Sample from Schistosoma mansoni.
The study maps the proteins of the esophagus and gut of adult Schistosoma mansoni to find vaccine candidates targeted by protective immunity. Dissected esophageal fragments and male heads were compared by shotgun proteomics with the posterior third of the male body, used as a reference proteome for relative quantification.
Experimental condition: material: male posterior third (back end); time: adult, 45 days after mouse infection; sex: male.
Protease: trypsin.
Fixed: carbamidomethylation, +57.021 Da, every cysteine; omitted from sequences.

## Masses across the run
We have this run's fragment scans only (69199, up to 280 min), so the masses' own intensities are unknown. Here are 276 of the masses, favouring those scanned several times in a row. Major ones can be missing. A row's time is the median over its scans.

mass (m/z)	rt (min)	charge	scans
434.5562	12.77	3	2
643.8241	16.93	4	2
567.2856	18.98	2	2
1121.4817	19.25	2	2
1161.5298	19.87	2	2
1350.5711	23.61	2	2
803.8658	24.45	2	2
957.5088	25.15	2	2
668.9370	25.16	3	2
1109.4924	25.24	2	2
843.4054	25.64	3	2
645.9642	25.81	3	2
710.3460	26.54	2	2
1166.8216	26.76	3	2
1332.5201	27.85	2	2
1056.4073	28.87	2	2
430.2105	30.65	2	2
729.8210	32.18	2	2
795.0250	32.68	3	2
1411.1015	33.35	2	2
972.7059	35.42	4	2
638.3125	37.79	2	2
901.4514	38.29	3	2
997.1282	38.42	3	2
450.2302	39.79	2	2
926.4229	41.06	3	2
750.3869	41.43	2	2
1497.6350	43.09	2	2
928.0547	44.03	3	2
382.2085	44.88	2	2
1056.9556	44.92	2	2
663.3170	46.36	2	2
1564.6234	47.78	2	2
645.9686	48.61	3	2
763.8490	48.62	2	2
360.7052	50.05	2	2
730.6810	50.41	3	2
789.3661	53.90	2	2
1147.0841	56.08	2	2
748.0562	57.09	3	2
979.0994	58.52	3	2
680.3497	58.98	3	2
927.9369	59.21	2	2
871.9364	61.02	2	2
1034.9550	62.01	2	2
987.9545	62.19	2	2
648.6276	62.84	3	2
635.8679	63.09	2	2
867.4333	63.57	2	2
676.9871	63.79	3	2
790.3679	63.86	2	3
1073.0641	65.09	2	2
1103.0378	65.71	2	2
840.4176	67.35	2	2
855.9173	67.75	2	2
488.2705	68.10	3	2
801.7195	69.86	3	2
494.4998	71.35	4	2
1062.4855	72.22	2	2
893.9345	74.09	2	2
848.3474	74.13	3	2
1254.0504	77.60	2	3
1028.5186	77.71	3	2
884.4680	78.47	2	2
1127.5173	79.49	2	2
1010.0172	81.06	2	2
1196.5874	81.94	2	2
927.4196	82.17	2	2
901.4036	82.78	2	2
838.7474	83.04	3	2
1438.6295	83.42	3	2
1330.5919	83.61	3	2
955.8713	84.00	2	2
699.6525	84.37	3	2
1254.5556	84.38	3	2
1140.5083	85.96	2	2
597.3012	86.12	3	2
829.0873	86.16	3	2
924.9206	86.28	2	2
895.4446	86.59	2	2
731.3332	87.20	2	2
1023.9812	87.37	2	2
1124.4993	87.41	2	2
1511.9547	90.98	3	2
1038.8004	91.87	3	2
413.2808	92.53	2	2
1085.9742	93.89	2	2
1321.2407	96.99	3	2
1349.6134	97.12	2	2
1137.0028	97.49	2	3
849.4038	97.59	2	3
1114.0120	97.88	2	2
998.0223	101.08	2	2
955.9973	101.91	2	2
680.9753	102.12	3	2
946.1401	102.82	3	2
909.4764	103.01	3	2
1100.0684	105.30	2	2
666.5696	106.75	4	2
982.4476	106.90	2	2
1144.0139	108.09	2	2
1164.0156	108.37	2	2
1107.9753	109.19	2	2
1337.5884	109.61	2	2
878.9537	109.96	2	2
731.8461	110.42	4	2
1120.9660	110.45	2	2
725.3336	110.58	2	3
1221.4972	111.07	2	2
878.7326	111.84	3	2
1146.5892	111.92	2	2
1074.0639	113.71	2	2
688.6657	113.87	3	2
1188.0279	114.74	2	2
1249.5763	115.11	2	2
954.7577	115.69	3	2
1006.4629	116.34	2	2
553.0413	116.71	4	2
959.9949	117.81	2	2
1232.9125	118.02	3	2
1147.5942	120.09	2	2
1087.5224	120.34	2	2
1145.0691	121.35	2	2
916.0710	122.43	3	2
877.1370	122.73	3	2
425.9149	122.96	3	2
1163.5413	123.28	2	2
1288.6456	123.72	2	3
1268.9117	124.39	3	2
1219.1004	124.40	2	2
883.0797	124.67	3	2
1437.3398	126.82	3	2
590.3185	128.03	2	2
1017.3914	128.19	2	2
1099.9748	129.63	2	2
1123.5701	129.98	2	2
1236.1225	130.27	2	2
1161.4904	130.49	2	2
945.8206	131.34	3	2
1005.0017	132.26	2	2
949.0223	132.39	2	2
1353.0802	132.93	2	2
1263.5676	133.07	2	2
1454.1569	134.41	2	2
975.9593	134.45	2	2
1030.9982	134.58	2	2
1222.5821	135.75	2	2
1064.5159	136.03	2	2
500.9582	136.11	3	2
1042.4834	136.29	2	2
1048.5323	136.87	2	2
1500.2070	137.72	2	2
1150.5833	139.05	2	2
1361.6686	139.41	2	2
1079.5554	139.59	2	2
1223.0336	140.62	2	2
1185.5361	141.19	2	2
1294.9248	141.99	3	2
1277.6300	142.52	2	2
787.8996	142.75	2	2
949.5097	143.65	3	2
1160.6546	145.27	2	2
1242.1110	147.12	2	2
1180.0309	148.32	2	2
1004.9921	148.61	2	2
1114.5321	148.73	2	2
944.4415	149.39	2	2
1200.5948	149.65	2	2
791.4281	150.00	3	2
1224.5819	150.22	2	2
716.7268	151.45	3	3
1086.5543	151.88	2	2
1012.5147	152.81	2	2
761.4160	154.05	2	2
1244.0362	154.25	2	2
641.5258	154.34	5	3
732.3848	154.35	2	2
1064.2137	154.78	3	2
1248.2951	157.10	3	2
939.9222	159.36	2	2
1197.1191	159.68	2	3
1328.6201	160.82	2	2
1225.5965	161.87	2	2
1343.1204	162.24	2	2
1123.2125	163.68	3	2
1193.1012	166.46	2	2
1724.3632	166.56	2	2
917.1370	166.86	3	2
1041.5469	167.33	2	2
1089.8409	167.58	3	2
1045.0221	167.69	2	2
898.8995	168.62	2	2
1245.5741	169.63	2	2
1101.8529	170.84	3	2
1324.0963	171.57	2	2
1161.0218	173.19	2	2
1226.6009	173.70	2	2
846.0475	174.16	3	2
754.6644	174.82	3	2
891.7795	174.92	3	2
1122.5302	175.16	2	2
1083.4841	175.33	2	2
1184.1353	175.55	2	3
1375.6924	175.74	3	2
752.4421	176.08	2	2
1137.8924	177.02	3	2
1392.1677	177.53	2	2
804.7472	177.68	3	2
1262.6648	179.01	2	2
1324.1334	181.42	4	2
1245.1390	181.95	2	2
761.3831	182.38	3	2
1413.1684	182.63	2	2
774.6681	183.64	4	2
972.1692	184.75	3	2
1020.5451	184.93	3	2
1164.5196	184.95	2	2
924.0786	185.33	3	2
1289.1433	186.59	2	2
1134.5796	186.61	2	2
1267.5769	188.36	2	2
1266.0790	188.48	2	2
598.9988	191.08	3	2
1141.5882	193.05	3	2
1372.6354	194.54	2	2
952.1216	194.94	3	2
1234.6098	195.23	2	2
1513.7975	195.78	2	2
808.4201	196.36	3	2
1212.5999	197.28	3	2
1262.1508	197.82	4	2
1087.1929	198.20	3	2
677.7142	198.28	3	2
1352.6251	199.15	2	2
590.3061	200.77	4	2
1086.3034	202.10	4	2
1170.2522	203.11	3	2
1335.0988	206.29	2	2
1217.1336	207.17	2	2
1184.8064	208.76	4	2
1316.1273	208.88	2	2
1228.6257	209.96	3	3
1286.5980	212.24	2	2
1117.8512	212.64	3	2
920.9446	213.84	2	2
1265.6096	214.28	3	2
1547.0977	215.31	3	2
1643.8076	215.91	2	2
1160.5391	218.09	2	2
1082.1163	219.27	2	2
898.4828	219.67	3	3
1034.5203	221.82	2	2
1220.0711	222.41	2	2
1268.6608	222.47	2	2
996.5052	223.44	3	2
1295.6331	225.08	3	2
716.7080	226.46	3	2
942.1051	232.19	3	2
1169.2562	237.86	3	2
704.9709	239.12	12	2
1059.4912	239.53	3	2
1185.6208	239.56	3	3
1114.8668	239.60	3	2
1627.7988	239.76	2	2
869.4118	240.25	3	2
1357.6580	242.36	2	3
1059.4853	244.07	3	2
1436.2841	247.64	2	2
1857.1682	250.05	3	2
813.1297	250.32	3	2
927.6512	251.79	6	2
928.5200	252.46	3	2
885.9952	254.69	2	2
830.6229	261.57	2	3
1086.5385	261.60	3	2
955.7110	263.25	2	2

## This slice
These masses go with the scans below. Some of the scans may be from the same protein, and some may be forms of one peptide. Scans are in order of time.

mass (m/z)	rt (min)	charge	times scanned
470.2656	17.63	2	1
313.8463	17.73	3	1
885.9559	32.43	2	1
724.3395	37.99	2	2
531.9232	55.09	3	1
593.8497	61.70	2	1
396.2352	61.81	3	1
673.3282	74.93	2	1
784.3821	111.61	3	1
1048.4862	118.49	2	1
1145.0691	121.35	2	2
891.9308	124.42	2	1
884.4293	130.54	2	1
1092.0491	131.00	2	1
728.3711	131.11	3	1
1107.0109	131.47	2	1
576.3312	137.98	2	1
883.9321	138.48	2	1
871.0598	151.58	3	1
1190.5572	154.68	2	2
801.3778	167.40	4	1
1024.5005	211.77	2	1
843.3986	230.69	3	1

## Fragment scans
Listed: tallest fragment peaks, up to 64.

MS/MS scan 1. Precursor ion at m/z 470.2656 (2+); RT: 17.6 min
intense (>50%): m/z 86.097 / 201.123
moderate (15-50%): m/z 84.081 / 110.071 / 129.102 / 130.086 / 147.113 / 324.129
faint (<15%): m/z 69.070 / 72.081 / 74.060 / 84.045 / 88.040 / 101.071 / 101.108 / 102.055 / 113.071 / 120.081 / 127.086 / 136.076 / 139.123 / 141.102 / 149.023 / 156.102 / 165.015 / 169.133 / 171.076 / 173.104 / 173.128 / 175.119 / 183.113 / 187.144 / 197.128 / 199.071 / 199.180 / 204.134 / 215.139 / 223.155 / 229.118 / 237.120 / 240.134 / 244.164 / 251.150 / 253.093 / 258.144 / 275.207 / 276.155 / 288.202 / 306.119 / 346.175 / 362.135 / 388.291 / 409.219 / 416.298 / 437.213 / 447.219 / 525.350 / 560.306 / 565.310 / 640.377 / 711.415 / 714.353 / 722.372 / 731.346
Proposed peptides: {"DIADHLKK": "99%"}
From: Dynein light chain (A0A5K4F6V1)
Annotation: {"86.097": "immonium L/I", "201.123": "a2", "84.081": "immonium K-NH3", "129.102": "y1-H2O", "110.071": "immonium H", "130.086": "y1-NH3", "324.129": "ADH internal", "147.113": "y1", "711.415": "y6", "437.213": "IADH internal", "229.118": "b2", "251.150": "HL internal", "88.040": "a1", "223.155": "HL-CO internal", "525.350": "y4", "253.093": "DH internal", "275.207": "y2", "640.377": "y5", "388.291": "y3", "101.108": "immonium K"}

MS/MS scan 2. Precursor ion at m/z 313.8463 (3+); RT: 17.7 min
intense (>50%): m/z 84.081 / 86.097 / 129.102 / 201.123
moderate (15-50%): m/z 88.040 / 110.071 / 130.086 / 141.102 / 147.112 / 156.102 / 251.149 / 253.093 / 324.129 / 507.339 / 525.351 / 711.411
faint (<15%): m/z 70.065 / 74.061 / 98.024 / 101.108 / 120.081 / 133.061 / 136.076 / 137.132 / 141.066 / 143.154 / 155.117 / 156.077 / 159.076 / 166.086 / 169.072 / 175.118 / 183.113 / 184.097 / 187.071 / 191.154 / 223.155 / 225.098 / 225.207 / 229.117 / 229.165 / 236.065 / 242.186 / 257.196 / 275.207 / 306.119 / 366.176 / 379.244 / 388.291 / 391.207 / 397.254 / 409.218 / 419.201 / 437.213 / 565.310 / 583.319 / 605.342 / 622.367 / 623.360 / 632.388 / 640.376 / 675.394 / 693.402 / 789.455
The same neutral mass as scan 1, at another charge and at about the same time. Shared peaks include that scan's b2, y1, y2, y3, y4, y5 and y6.
Proposed peptides: {"DIADHLKK": "99%"}
From: Dynein light chain (A0A5K4F6V1)
Annotation: {"201.123": "a2", "86.097": "immonium L/I", "84.081": "immonium K-NH3", "129.102": "y1-H2O", "110.071": "immonium H", "525.351": "y4", "324.129": "ADH internal", "130.086": "y1-NH3", "147.112": "y1", "88.040": "a1", "251.149": "HL internal", "507.339": "y4-H2O", "711.411": "y6", "253.093": "DH internal", "640.376": "y5", "693.402": "y6-H2O", "223.155": "HL-CO internal", "275.207": "y2", "242.186": "LK internal", "622.367": "y5-H2O", "159.076": "AD-CO internal", "366.176": "DHL internal", "437.213": "IADH internal", "388.291": "y3", "187.071": "AD internal", "257.196": "y2-H2O", "101.108": "immonium K", "225.098": "DH-CO internal", "229.117": "b2", "74.061": "y1^2", "379.244": "HLK internal"}

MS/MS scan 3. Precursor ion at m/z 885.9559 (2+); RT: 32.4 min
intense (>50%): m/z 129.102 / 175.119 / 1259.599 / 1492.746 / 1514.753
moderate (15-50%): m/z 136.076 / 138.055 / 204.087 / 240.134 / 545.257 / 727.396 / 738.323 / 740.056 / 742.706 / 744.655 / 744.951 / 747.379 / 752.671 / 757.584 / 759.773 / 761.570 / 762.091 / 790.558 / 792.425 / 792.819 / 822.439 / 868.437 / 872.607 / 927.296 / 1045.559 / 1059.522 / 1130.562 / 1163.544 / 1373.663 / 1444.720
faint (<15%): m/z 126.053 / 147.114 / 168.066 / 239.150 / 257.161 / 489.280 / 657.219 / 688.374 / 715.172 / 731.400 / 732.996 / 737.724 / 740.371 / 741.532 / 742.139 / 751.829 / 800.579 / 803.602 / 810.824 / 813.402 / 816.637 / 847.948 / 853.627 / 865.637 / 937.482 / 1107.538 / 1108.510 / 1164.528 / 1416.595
Proposed peptides: {"KQAALEANQEAQLNSR": "90%"}
From: Lupus la ribonucleoprotein, putative (C4QIH2)
Annotation: {"1259.599": "y11", "175.119": "y1", "1492.746": "b14-NH3", "1514.753": "y14", "1130.562": "y10", "1059.522": "y9", "240.134": "b2-NH3", "688.374": "y6", "813.402": "y15-NH3^2", "937.482": "b9-NH3", "239.150": "b2-H2O", "257.161": "b2", "489.280": "y4"}

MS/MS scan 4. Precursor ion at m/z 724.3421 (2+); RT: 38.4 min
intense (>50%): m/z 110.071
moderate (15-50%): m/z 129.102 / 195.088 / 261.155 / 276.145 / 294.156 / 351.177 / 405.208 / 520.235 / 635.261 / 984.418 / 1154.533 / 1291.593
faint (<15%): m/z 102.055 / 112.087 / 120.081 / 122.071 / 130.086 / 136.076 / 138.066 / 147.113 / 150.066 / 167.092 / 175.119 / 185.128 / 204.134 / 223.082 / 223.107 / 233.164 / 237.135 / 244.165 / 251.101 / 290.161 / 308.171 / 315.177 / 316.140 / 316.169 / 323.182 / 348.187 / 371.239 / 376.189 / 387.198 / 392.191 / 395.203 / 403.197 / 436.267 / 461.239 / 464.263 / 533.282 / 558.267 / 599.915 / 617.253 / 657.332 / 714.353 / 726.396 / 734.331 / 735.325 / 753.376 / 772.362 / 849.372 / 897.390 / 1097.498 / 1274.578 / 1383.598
Proposed peptides: {"GVHGLSYVDDGSGGK": "99%"}
From: Major egg antigen (P12812)
Annotation: {"110.071": "immonium H", "276.145": "b3-H2O", "405.208": "y5", "1291.593": "y13", "129.102": "a2", "520.235": "y6", "195.088": "HG internal", "351.177": "b4", "294.156": "b3", "984.418": "y10", "635.261": "y7", "1154.533": "y12", "261.155": "y3", "147.113": "y1", "348.187": "y4", "204.134": "y2", "897.390": "y9", "136.076": "immonium Y", "130.086": "y1-NH3", "734.331": "y8", "1097.498": "y11", "308.171": "HGL internal", "436.267": "a5", "464.263": "b5", "251.101": "SY internal", "1274.578": "y13-NH3", "714.353": "b7", "617.253": "y7-H2O", "387.198": "y5-H2O", "395.203": "HGLS internal", "323.182": "a4", "533.282": "b6-H2O", "223.107": "SY-CO internal", "167.092": "HG-CO internal", "237.135": "VH internal"}

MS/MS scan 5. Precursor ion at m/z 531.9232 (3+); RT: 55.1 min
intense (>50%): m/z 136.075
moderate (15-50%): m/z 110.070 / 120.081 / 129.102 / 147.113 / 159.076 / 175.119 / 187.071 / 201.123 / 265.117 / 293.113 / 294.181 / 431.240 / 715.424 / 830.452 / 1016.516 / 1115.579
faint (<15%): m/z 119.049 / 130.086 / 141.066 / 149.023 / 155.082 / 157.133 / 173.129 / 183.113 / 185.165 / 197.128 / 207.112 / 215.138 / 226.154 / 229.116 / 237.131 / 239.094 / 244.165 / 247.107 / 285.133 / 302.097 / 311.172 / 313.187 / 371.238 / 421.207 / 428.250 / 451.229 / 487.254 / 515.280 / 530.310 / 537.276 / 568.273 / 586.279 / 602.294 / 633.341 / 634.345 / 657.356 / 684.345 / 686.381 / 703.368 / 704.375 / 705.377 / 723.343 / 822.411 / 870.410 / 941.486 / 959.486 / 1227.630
Proposed peptides: {"DAYEVGEDGKVHFK": "99%"}
From: Major egg antigen (P12812)
Annotation: {"136.075": "immonium Y", "1016.516": "y9", "159.076": "a2", "129.102": "y1-H2O", "120.081": "immonium F", "265.117": "YE-CO internal", "293.113": "YE internal", "1115.579": "y10", "110.070": "immonium H", "201.123": "EV-CO internal", "830.452": "y7", "147.113": "y1", "187.071": "b2", "715.424": "y6", "431.240": "y3", "294.181": "y2", "130.086": "y1-NH3", "285.133": "HF internal", "530.310": "y4", "941.486": "y8-H2O", "959.486": "y8", "229.116": "EV internal", "302.097": "GED internal"}

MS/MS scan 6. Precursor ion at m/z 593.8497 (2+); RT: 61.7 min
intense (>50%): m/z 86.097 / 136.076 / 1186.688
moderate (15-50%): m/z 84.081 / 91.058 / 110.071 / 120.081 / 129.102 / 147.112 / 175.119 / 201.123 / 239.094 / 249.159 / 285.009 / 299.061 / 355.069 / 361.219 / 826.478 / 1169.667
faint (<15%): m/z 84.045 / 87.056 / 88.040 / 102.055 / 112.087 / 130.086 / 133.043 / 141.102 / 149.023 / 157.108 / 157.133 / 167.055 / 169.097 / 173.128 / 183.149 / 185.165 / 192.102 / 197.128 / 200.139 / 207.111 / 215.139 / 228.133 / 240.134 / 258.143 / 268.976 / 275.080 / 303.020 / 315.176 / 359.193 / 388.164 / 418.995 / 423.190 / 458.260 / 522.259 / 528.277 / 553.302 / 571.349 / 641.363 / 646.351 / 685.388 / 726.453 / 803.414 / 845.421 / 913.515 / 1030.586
Proposed peptides: {"RALSIGIDSVR": "99%"}
From: Dynein light chain (A0A5K4F6V1)
Annotation: {"1186.688": "p", "86.097": "immonium L/I", "175.119": "y1", "361.219": "y3", "826.478": "b8", "112.087": "immonium R-NH3", "913.515": "b9", "1030.586": "y10", "646.351": "y6", "88.040": "immonium D", "157.108": "y1-H2O"}

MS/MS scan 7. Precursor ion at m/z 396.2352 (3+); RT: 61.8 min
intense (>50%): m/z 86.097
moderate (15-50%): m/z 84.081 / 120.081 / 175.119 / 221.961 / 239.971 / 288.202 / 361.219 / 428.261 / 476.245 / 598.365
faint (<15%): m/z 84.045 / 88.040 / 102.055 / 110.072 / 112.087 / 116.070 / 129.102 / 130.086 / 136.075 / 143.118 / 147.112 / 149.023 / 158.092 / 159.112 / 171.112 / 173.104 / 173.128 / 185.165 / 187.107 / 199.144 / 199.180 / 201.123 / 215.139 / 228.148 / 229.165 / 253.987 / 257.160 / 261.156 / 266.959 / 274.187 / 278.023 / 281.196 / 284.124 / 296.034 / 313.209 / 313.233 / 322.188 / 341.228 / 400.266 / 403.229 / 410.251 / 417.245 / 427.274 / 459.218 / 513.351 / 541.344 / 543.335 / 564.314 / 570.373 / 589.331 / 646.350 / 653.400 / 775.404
Same neutral mass as scan 6, at another charge and at about the same time. Shared peaks include that scan's y1, y3 and y6.
Proposed peptides: {"RALSIGIDSVR": "99%"}
From: Dynein light chain (A0A5K4F6V1)
Annotation: {"86.097": "immonium L/I", "175.119": "y1", "476.245": "y4", "428.261": "b4", "598.365": "b6", "361.219": "y3", "143.118": "IG-CO internal", "646.350": "y6", "410.251": "b4-H2O", "173.128": "LS-CO internal", "513.351": "a5", "400.266": "a4", "158.092": "y1-NH3", "88.040": "immonium D", "570.373": "a6", "201.123": "LS internal", "112.087": "immonium R-NH3", "341.228": "b3", "589.331": "y5", "257.160": "y2-NH3", "187.107": "SV internal", "171.112": "IG internal", "159.112": "SV-CO internal", "459.218": "y4-NH3", "274.187": "y2", "313.233": "a3", "228.148": "b2", "541.344": "b5"}

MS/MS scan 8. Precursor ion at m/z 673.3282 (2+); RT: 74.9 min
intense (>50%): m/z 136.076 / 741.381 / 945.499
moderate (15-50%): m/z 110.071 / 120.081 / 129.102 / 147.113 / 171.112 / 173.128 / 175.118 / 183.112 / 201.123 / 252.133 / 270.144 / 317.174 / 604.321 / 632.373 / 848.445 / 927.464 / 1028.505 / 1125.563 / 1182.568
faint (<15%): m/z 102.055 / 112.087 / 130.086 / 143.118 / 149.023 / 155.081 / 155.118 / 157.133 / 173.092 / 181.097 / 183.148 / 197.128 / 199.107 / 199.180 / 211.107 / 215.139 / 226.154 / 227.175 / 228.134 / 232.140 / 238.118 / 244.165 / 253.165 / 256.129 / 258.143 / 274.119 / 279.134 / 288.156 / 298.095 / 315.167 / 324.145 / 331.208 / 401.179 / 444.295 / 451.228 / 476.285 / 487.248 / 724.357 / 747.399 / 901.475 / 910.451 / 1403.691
Proposed peptides: {"YGPTWHCIVGR": "99%"}
From: Dynein light chain (A0A5K4F6V1)
Annotation: {"741.381": "y6", "136.076": "immonium Y", "604.321": "y5", "927.464": "y7", "110.071": "immonium H", "175.118": "y1", "1028.505": "y8", "1182.568": "y10", "1125.563": "y9", "232.140": "y2", "444.295": "y4", "331.208": "y3", "256.129": "GPT internal", "238.118": "GPT-H2O internal", "112.087": "immonium R-NH3", "401.179": "b4-H2O", "724.357": "y6-NH3"}
Probable second peptide in the scan: LSSLPTDGVTTVR (2+, m/z 673.37): b2 201.123, b3 288.156, y4 476.285, y6 632.373, y7 747.399, y8 848.445, y9 945.499

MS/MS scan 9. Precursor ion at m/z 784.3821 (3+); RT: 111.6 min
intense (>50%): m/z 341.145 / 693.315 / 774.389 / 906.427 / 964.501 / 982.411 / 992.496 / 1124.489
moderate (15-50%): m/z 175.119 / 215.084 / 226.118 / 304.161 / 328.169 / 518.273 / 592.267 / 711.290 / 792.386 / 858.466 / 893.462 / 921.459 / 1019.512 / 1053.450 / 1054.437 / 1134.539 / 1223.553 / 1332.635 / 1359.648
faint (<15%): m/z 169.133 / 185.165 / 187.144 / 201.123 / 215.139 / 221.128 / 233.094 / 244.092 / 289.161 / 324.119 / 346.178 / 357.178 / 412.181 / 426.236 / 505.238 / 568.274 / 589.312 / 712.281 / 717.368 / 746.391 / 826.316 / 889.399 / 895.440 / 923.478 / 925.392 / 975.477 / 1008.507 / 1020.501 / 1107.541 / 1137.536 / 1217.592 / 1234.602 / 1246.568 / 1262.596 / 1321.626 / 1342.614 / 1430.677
Proposed peptides: {"VRFDAQGFAPQDINVTSSENR": "99%"}
From: Major egg antigen (P12812)
Annotation: {"964.501": "a9", "992.496": "b9", "906.427": "y8", "693.315": "y6", "774.389": "b7", "341.145": "PQD internal", "921.459": "b8", "1359.648": "y12", "1134.539": "y10", "893.462": "a8", "792.386": "y7", "1332.635": "b12", "592.267": "y5", "175.119": "y1", "518.273": "b4", "226.118": "PQ internal", "1019.512": "y9", "289.161": "y2", "717.368": "b6", "244.092": "QD internal", "505.238": "y4", "1262.596": "y11", "975.477": "b9-NH3", "1342.614": "y12-NH3", "201.123": "VT internal", "568.274": "PQDIN internal", "746.391": "a7", "889.399": "y8-NH3", "589.312": "b5", "412.181": "APQD internal", "1430.677": "y13", "357.178": "QDI internal"}

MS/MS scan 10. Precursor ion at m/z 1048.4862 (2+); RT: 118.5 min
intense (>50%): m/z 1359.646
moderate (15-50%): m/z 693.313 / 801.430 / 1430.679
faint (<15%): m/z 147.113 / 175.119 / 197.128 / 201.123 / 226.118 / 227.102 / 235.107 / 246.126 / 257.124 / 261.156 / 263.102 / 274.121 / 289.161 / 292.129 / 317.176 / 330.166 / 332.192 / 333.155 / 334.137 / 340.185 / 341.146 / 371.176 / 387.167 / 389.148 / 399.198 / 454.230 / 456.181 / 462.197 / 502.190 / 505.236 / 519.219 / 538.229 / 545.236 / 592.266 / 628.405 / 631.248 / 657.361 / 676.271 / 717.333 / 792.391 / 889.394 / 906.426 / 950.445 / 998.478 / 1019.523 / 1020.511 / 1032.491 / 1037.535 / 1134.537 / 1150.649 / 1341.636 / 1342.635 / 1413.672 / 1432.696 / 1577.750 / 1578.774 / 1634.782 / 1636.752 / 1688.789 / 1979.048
Against scan 9, the neutral mass is about 255.17 Da lighter. Recurring here: scan 9's y4, y5, y6, y7, y8, y10, y12 and y13. Shifted by that mass: scan 9's b4 to 263.102 (b2 here), b5 to 334.137 (b3 here), b6 to 462.197 (b4 here), b7 to 519.219 (b5 here).
Proposed peptides: {"FDAQGFAPQDINVTSSENR": "99%"}
From: Major egg antigen (P12812)
Annotation: {"1359.646": "y12", "1430.679": "y13", "693.313": "y6", "906.426": "y8", "1634.782": "y15", "1134.537": "y10", "175.119": "y1", "1342.635": "y12-NH3", "263.102": "b2", "341.146": "PQD internal", "592.266": "y5", "792.391": "y7", "226.118": "PQ internal", "289.161": "y2", "334.137": "b3", "505.236": "y4", "333.155": "QGF internal", "889.394": "y8-NH3", "201.123": "VT internal", "502.190": "b5-NH3", "1341.636": "y12-H2O", "1413.672": "y13-NH3", "462.197": "b4", "519.219": "b5", "257.124": "AQG internal", "235.107": "a2", "454.230": "PQDI internal", "1577.750": "y14"}

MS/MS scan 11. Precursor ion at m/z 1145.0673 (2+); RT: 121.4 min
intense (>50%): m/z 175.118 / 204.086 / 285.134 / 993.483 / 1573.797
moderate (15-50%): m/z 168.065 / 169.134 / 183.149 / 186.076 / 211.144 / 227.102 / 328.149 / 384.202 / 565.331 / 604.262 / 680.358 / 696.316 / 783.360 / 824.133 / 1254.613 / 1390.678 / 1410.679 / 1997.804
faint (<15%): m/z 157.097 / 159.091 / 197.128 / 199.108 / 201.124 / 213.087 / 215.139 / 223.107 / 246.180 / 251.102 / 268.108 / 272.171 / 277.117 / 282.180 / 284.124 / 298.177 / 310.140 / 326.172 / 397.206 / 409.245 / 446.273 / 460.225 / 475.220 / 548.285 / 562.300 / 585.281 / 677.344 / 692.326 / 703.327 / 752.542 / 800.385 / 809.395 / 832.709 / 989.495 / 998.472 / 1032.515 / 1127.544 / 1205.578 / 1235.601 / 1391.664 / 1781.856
Proposed peptides: {"VPETFETALNSYKEN(+0.98)GVYVK": "90%"}
From: Lupus la ribonucleoprotein, putative (C4QIH2)
Annotation: {"565.331": "y5", "680.358": "y6", "169.134": "a2", "197.128": "b2", "409.245": "y3", "809.395": "y7", "246.180": "y2", "326.172": "b3", "703.327": "b6", "298.177": "a3"}

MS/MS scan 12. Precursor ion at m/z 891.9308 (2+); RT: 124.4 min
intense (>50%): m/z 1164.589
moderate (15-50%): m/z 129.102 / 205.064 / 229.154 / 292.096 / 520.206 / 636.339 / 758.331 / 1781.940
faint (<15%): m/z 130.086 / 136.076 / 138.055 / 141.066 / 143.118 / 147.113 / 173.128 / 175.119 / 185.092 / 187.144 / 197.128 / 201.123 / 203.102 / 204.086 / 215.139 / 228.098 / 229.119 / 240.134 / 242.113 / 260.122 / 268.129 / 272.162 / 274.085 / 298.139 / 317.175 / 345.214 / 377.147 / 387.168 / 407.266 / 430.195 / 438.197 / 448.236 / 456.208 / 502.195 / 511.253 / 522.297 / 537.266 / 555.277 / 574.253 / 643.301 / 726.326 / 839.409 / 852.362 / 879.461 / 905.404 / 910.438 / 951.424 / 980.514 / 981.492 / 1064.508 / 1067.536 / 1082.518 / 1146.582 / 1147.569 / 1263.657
Proposed peptides: {"M(+15.99)GSLDVPSTGSVNDFLK": "99%"}
From: Major egg antigen (P12812)
Annotation: {"1164.589": "y11", "205.064": "b2", "520.206": "b5", "129.102": "y1-H2O", "292.096": "b3", "636.339": "y5", "274.085": "b3-H2O", "456.208": "b5-CH4SO", "1067.536": "y10", "147.113": "y1", "555.277": "b6-CH4SO", "1147.569": "y11-NH3", "879.461": "y8", "130.086": "y1-NH3", "185.092": "PS internal", "1263.657": "y12", "201.123": "SL internal", "141.066": "b2-CH4SO", "502.195": "b5-H2O", "1146.582": "y11-H2O", "228.098": "b3-CH4SO", "430.195": "PSTGS internal", "197.128": "VP internal", "387.168": "b4-H2O", "173.128": "SL-CO internal", "980.514": "y9", "522.297": "y4", "377.147": "NDF internal", "229.119": "LD internal", "407.266": "y3"}

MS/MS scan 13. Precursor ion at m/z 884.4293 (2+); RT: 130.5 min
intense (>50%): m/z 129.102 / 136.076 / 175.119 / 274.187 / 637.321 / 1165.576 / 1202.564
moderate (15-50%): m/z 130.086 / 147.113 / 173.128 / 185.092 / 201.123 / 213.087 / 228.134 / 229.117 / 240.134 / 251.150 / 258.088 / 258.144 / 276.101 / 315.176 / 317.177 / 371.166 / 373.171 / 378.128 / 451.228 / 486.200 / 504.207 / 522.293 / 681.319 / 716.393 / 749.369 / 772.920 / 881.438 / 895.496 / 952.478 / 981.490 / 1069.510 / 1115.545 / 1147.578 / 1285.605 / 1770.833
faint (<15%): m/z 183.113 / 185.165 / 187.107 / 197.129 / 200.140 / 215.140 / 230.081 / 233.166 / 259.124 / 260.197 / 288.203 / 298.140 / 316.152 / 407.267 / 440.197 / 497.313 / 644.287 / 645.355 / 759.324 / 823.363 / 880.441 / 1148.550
Compared with scan 12, this peptide measures about 15.00 Da lighter. Recurring here: that scan's y1, y3 and y4.
Proposed peptides: {"MGSLDVPSTGSVN(+0.98)DFLK": "99%"}
From: Major egg antigen (P12812)
Annotation: {"1165.576": "y11", "637.321": "y5", "129.102": "y1-H2O", "147.113": "y1", "240.134": "GSL-H2O internal", "522.293": "y4", "276.101": "b3", "130.086": "y1-NH3", "373.171": "GSLD internal", "258.144": "GSL internal", "486.200": "b5-H2O", "258.088": "b3-H2O", "981.490": "y9", "378.128": "N(+0.98)DF internal", "260.197": "y2", "298.140": "SLD-H2O internal", "880.441": "y8", "316.152": "SLD internal", "1148.550": "y11-NH3", "407.267": "y3"}

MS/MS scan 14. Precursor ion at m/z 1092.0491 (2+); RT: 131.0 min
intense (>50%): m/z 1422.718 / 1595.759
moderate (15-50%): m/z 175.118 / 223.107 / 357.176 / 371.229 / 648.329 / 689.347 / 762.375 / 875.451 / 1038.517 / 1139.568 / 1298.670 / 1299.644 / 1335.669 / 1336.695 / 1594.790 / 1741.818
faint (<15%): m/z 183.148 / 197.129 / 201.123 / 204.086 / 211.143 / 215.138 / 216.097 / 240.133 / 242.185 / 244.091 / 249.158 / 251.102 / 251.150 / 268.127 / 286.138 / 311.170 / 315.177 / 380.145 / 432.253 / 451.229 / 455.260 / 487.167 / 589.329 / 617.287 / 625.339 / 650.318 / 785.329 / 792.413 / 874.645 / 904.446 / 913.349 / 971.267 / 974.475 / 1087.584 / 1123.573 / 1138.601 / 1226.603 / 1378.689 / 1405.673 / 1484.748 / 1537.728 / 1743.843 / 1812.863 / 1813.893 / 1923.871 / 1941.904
Proposed peptides: {"LKEAFGDSPVTYLNSELSGR": "99%"}
From: Lupus la ribonucleoprotein, putative (C4QIH2)
Annotation: {"1422.718": "y13", "1335.669": "y12", "175.118": "y1", "1139.568": "y10", "1741.818": "y16", "1594.790": "y15", "875.451": "y8", "1038.517": "y9", "648.329": "y6", "371.229": "b3", "762.375": "y7", "242.185": "b2", "201.123": "VT internal", "432.253": "y4", "1537.728": "y14", "1941.904": "y18", "197.129": "PV internal", "1923.871": "y18-H2O", "1812.863": "y17", "1405.673": "y13-NH3", "589.329": "b5"}

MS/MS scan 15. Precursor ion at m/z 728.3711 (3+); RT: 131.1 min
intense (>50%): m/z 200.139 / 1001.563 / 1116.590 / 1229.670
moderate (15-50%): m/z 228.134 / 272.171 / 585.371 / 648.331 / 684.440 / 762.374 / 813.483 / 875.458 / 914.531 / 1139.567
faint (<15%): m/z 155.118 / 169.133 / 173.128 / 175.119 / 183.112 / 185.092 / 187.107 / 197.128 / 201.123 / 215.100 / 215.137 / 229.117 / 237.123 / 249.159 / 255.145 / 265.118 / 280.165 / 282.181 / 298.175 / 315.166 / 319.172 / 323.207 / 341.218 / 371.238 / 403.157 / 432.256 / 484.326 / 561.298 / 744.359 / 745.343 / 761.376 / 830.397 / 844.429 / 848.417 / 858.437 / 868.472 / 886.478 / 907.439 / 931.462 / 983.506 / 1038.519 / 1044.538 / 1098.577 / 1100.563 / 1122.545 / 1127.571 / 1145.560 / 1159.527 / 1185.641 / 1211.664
Same neutral mass as scan 14, in a different charge state and at about the same time. Shared peaks include that scan's y1, y4, y6, y7, y8, y9 and y10.
Proposed peptides: {"LKEAFGDSPVTYLNSELSGR": "99%"}
From: Lupus la ribonucleoprotein, putative (C4QIH2)
Annotation: {"762.374": "y7", "875.458": "y8", "648.331": "y6", "1139.567": "y10", "1038.519": "y9", "745.343": "y7-NH3", "175.119": "y1", "432.256": "y4", "848.417": "b8", "561.298": "y5", "858.437": "y8-NH3", "1127.571": "b11-H2O", "1122.545": "y10-NH3", "319.172": "y3", "315.166": "b6-NH3^2", "1044.538": "b10", "830.397": "b8-H2O", "280.165": "PVT-H2O internal", "298.175": "PVT internal", "761.376": "b7", "744.359": "b7-NH3"}

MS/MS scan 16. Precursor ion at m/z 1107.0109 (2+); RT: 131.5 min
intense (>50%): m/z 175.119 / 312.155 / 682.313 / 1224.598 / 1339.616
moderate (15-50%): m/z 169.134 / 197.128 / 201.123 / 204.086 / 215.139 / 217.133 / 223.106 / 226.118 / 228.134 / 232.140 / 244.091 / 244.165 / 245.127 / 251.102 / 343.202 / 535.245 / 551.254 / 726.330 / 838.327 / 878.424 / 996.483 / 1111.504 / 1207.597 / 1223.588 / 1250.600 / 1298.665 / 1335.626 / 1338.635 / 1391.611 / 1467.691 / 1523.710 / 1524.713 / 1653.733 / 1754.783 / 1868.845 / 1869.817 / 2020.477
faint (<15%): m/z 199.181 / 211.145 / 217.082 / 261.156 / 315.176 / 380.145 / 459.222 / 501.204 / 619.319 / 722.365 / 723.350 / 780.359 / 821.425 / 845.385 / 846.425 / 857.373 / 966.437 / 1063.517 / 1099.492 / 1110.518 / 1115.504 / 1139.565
Proposed peptides: {"FPVDTEGQDLN(+0.98)SNIFSSEGR": "85%", "FPVDTEGQ(+0.98)DLNSNIFSSEGR": "5%"}
The fragments leave the site open.
From: UBX domain-containing protein (A0A5K4F2V0)
Annotation for the first candidate: {"175.119": "y1", "682.313": "y6", "1224.598": "y11", "312.155": "PVD internal", "1339.616": "y12", "1524.713": "y14", "245.127": "b2", "232.140": "y2", "1467.691": "y13", "1869.817": "y17", "217.133": "a2", "197.128": "PV internal", "169.134": "PV-CO internal", "996.483": "y9", "1653.733": "y15", "244.091": "QD internal", "535.245": "y5", "1754.783": "y16", "228.134": "NI internal", "1111.504": "y10", "459.222": "b4", "857.373": "b8-NH3", "217.082": "DT internal"}

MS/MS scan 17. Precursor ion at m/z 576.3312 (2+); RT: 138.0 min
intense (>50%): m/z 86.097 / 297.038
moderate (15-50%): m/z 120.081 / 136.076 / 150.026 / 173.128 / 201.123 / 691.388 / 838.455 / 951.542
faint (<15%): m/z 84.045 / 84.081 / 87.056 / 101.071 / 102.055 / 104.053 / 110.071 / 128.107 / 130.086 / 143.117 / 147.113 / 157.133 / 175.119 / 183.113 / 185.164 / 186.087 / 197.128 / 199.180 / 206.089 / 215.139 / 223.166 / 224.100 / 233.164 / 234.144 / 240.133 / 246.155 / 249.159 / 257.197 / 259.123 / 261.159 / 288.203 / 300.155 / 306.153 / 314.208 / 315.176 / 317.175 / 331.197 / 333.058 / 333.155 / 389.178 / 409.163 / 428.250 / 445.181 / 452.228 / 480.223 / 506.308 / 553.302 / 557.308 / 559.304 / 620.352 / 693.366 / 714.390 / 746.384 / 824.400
Proposed peptides: {"SIIFANFIAR": "99%"}
From: Ras-related GTP binding rag A,B/gtr1 (G4V5J2)
Annotation: {"86.097": "immonium L/I", "173.128": "a2", "838.455": "y7", "120.081": "immonium F", "201.123": "b2", "691.388": "y6", "951.542": "y8", "175.119": "y1", "233.164": "IF-CO internal", "620.352": "y5", "333.155": "FAN internal", "261.159": "IF internal", "87.056": "immonium N", "246.155": "y2", "186.087": "AN internal", "506.308": "y4", "183.113": "b2-H2O", "480.223": "FANF internal", "314.208": "b3"}

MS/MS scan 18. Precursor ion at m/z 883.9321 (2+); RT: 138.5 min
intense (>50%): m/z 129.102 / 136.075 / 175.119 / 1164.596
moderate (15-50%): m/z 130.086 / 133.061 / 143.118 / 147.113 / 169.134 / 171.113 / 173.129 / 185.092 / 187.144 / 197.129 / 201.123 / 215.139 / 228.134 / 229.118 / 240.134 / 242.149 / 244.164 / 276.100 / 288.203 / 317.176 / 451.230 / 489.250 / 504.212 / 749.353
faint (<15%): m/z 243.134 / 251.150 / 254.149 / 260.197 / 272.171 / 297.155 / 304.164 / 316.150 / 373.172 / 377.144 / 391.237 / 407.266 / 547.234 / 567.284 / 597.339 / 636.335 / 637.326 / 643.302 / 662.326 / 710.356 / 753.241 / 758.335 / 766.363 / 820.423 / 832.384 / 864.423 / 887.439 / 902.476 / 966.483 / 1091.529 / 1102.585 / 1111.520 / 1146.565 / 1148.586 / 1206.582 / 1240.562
Relative to scan 13, the neutral mass is about 0.99 Da lighter. Shared peaks include that scan's b3, y1, y2 and y3. Shifted by that mass: scan 13's y5 to 636.335, y11 to 1164.596.
Proposed peptides: {"MGSLDVPSTGSVNDFLK": "90%"}
From: Major egg antigen (P12812)
Annotation: {"1164.596": "y11", "129.102": "y1-H2O", "147.113": "y1", "130.086": "y1-NH3", "504.212": "b5", "276.100": "b3", "636.335": "y5", "316.150": "SLD internal", "373.172": "GSLD internal", "260.197": "y2", "377.144": "NDF internal", "407.266": "y3"}

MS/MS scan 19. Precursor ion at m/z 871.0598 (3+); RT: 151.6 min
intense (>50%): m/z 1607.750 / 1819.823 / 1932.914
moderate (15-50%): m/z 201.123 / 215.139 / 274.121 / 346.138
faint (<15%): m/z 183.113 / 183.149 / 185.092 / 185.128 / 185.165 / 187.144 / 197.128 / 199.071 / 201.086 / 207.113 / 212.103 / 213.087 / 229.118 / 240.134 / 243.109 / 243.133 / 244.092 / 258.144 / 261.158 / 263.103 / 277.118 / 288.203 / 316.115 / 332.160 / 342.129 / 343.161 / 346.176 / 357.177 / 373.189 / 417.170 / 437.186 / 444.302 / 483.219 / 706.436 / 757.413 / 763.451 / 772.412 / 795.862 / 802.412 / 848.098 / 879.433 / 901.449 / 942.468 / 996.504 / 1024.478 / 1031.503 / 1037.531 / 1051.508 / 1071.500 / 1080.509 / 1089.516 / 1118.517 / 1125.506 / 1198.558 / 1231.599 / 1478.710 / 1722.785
Proposed peptides: {"ESFAEDLPDEFFEHTEEDIRR": "90%"}
From: UBX domain-containing protein (A0A5K4F2V0)
Annotation: {"1819.823": "y14", "1932.914": "y15", "1607.750": "y12", "201.123": "DL-CO internal", "346.138": "b3-H2O", "901.449": "y7-NH3", "1478.710": "y11", "1722.785": "y13", "185.092": "PD-CO internal", "1024.478": "y16^2", "229.118": "DL internal", "444.302": "y3", "201.086": "AE internal", "199.071": "b2-H2O", "213.087": "PD internal", "342.129": "PDE internal", "795.862": "y12-NH3^2", "316.115": "AED internal", "277.118": "EF internal", "1037.531": "y8-H2O"}

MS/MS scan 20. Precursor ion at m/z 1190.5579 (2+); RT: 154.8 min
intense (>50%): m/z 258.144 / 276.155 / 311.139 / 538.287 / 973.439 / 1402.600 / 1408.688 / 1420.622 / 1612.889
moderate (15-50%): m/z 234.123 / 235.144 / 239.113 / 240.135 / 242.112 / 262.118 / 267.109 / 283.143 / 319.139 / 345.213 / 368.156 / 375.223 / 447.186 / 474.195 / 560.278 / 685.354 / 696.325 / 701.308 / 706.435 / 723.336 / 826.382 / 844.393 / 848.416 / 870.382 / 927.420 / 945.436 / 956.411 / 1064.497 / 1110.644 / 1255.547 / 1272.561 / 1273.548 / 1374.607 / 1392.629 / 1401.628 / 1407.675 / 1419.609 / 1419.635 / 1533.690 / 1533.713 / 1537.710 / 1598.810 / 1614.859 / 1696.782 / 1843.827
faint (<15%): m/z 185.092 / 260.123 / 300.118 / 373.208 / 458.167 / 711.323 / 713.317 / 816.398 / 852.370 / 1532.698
Proposed peptides: {"NFGSSITHEPDSFIYFYVEK": "99%"}
From: Dynein light chain (A0A5K4F6V1)
Annotation: {"973.439": "b9", "1402.600": "b13-NH3", "258.144": "y2-H2O", "538.287": "y4", "311.139": "YF internal", "276.155": "y2", "234.123": "a2", "375.223": "y3", "826.382": "b8-H2O", "848.416": "y6", "262.118": "b2", "685.354": "y5", "283.143": "YF-CO internal", "239.113": "TH internal", "956.411": "b9-NH3", "844.393": "b8", "368.156": "THE internal", "1419.609": "b13", "945.436": "a9", "447.186": "PDSF internal", "723.336": "PDSFIY internal", "319.139": "b3", "267.109": "HE internal", "1407.675": "y11", "1533.690": "b14 isotope", "701.308": "b13-H2O^2", "1532.698": "b14", "816.398": "a8", "300.118": "PDS internal"}

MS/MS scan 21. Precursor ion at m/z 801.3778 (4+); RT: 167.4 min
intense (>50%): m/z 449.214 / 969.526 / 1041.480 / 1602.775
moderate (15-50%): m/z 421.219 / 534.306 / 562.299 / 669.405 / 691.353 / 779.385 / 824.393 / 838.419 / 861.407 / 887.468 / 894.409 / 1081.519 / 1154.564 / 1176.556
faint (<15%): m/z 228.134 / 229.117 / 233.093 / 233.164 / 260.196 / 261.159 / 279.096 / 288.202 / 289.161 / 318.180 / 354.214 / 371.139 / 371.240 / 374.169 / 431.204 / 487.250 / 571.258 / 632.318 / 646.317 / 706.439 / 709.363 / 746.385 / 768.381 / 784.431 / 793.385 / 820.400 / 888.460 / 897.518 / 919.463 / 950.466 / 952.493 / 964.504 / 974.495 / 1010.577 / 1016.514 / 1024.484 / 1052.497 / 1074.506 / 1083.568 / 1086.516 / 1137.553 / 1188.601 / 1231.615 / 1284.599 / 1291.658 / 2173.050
Proposed peptides: no confident match

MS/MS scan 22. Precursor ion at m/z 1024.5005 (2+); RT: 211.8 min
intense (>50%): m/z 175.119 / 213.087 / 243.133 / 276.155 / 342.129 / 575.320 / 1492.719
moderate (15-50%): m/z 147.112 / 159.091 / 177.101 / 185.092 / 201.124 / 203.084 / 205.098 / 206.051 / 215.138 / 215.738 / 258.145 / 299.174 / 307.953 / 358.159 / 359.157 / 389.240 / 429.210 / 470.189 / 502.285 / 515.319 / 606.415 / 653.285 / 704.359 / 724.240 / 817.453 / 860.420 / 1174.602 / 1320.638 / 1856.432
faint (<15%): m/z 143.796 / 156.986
Proposed peptides: {"GFSPDEQLDEIIEWLEK": "99%"}
From: Lupus la ribonucleoprotein, putative (C4QIH2)
Annotation: {"575.320": "y4", "342.129": "PDE internal", "276.155": "y2", "1174.602": "y9", "205.098": "b2", "704.359": "y5", "470.189": "PDEQ internal", "159.091": "immonium W", "817.453": "y6", "389.240": "y3", "358.159": "LDE internal", "177.101": "a2", "258.145": "y2-H2O", "147.112": "y1"}

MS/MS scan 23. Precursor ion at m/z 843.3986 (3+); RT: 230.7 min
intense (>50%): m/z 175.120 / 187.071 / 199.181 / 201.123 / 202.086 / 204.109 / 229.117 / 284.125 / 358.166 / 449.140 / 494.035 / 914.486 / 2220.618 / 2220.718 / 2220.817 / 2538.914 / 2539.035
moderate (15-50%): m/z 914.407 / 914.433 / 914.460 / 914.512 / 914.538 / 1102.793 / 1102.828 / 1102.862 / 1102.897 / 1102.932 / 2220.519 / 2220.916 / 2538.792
Proposed peptides: no peptide assigned

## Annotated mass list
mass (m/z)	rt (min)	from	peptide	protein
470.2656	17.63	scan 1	DIADHLKK	Dynein light chain (A0A5K4F6V1)
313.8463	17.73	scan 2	DIADHLKK	Dynein light chain (A0A5K4F6V1)
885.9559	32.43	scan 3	KQAALEANQEAQLNSR	Lupus la ribonucleoprotein, putative (C4QIH2)
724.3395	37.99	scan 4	GVHGLSYVDDGSGGK	Major egg antigen (P12812)
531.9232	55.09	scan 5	DAYEVGEDGKVHFK	Major egg antigen (P12812)
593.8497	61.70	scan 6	RALSIGIDSVR	Dynein light chain (A0A5K4F6V1)
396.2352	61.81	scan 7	RALSIGIDSVR	Dynein light chain (A0A5K4F6V1)
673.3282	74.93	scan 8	YGPTWHCIVGR	Dynein light chain (A0A5K4F6V1)
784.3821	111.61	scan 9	VRFDAQGFAPQDINVTSSENR	Major egg antigen (P12812)
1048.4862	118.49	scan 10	FDAQGFAPQDINVTSSENR	Major egg antigen (P12812)
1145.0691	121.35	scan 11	VPETFETALNSYKEN(+0.98)GVYVK	Lupus la ribonucleoprotein, putative (C4QIH2)
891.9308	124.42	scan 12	M(+15.99)GSLDVPSTGSVNDFLK	Major egg antigen (P12812)
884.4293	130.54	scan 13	MGSLDVPSTGSVN(+0.98)DFLK	Major egg antigen (P12812)
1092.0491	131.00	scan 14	LKEAFGDSPVTYLNSELSGR	Lupus la ribonucleoprotein, putative (C4QIH2)
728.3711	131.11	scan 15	LKEAFGDSPVTYLNSELSGR	Lupus la ribonucleoprotein, putative (C4QIH2)
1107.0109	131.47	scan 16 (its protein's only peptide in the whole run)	FPVDTEGQDLN(+0.98)SNIFSSEGR (site uncertain)	UBX domain-containing protein (A0A5K4F2V0) (rests on one peptide)
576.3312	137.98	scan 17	SIIFANFIAR	Ras-related GTP binding rag A,B/gtr1 (G4V5J2)
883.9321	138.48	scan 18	MGSLDVPSTGSVNDFLK	Major egg antigen (P12812)
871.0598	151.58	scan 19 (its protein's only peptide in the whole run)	ESFAEDLPDEFFEHTEEDIRR	UBX domain-containing protein (A0A5K4F2V0) (rests on one peptide)
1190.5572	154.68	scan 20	NFGSSITHEPDSFIYFYVEK	Dynein light chain (A0A5K4F6V1)
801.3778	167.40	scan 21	unassigned	-
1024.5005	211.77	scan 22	GFSPDEQLDEIIEWLEK	Lupus la ribonucleoprotein, putative (C4QIH2)
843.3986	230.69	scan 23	unassigned	-

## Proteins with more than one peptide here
- Scans 1, 2, 6, 7, 8 and 20: 4 peptides of Dynein light chain (A0A5K4F6V1). These scans cover residues 23-33, 40-47 and 53-83 of its 92 residues.
- Scans 3, 11, 14, 15 and 22: 4 peptides of Lupus la ribonucleoprotein, putative (C4QIH2). These scans cover residues 89-125, 201-216 and 310-329 of its 372 residues.
- Scans 4, 5, 9, 10, 12, 13 and 18: 5 peptides of Major egg antigen (P12812). These scans cover residues 112-163 and 253-267 of its 354 residues.
- Scans 16 and 19: 2 peptides of UBX domain-containing protein (A0A5K4F2V0). These scans cover residues 97-116 and 140-160 of its 316 residues.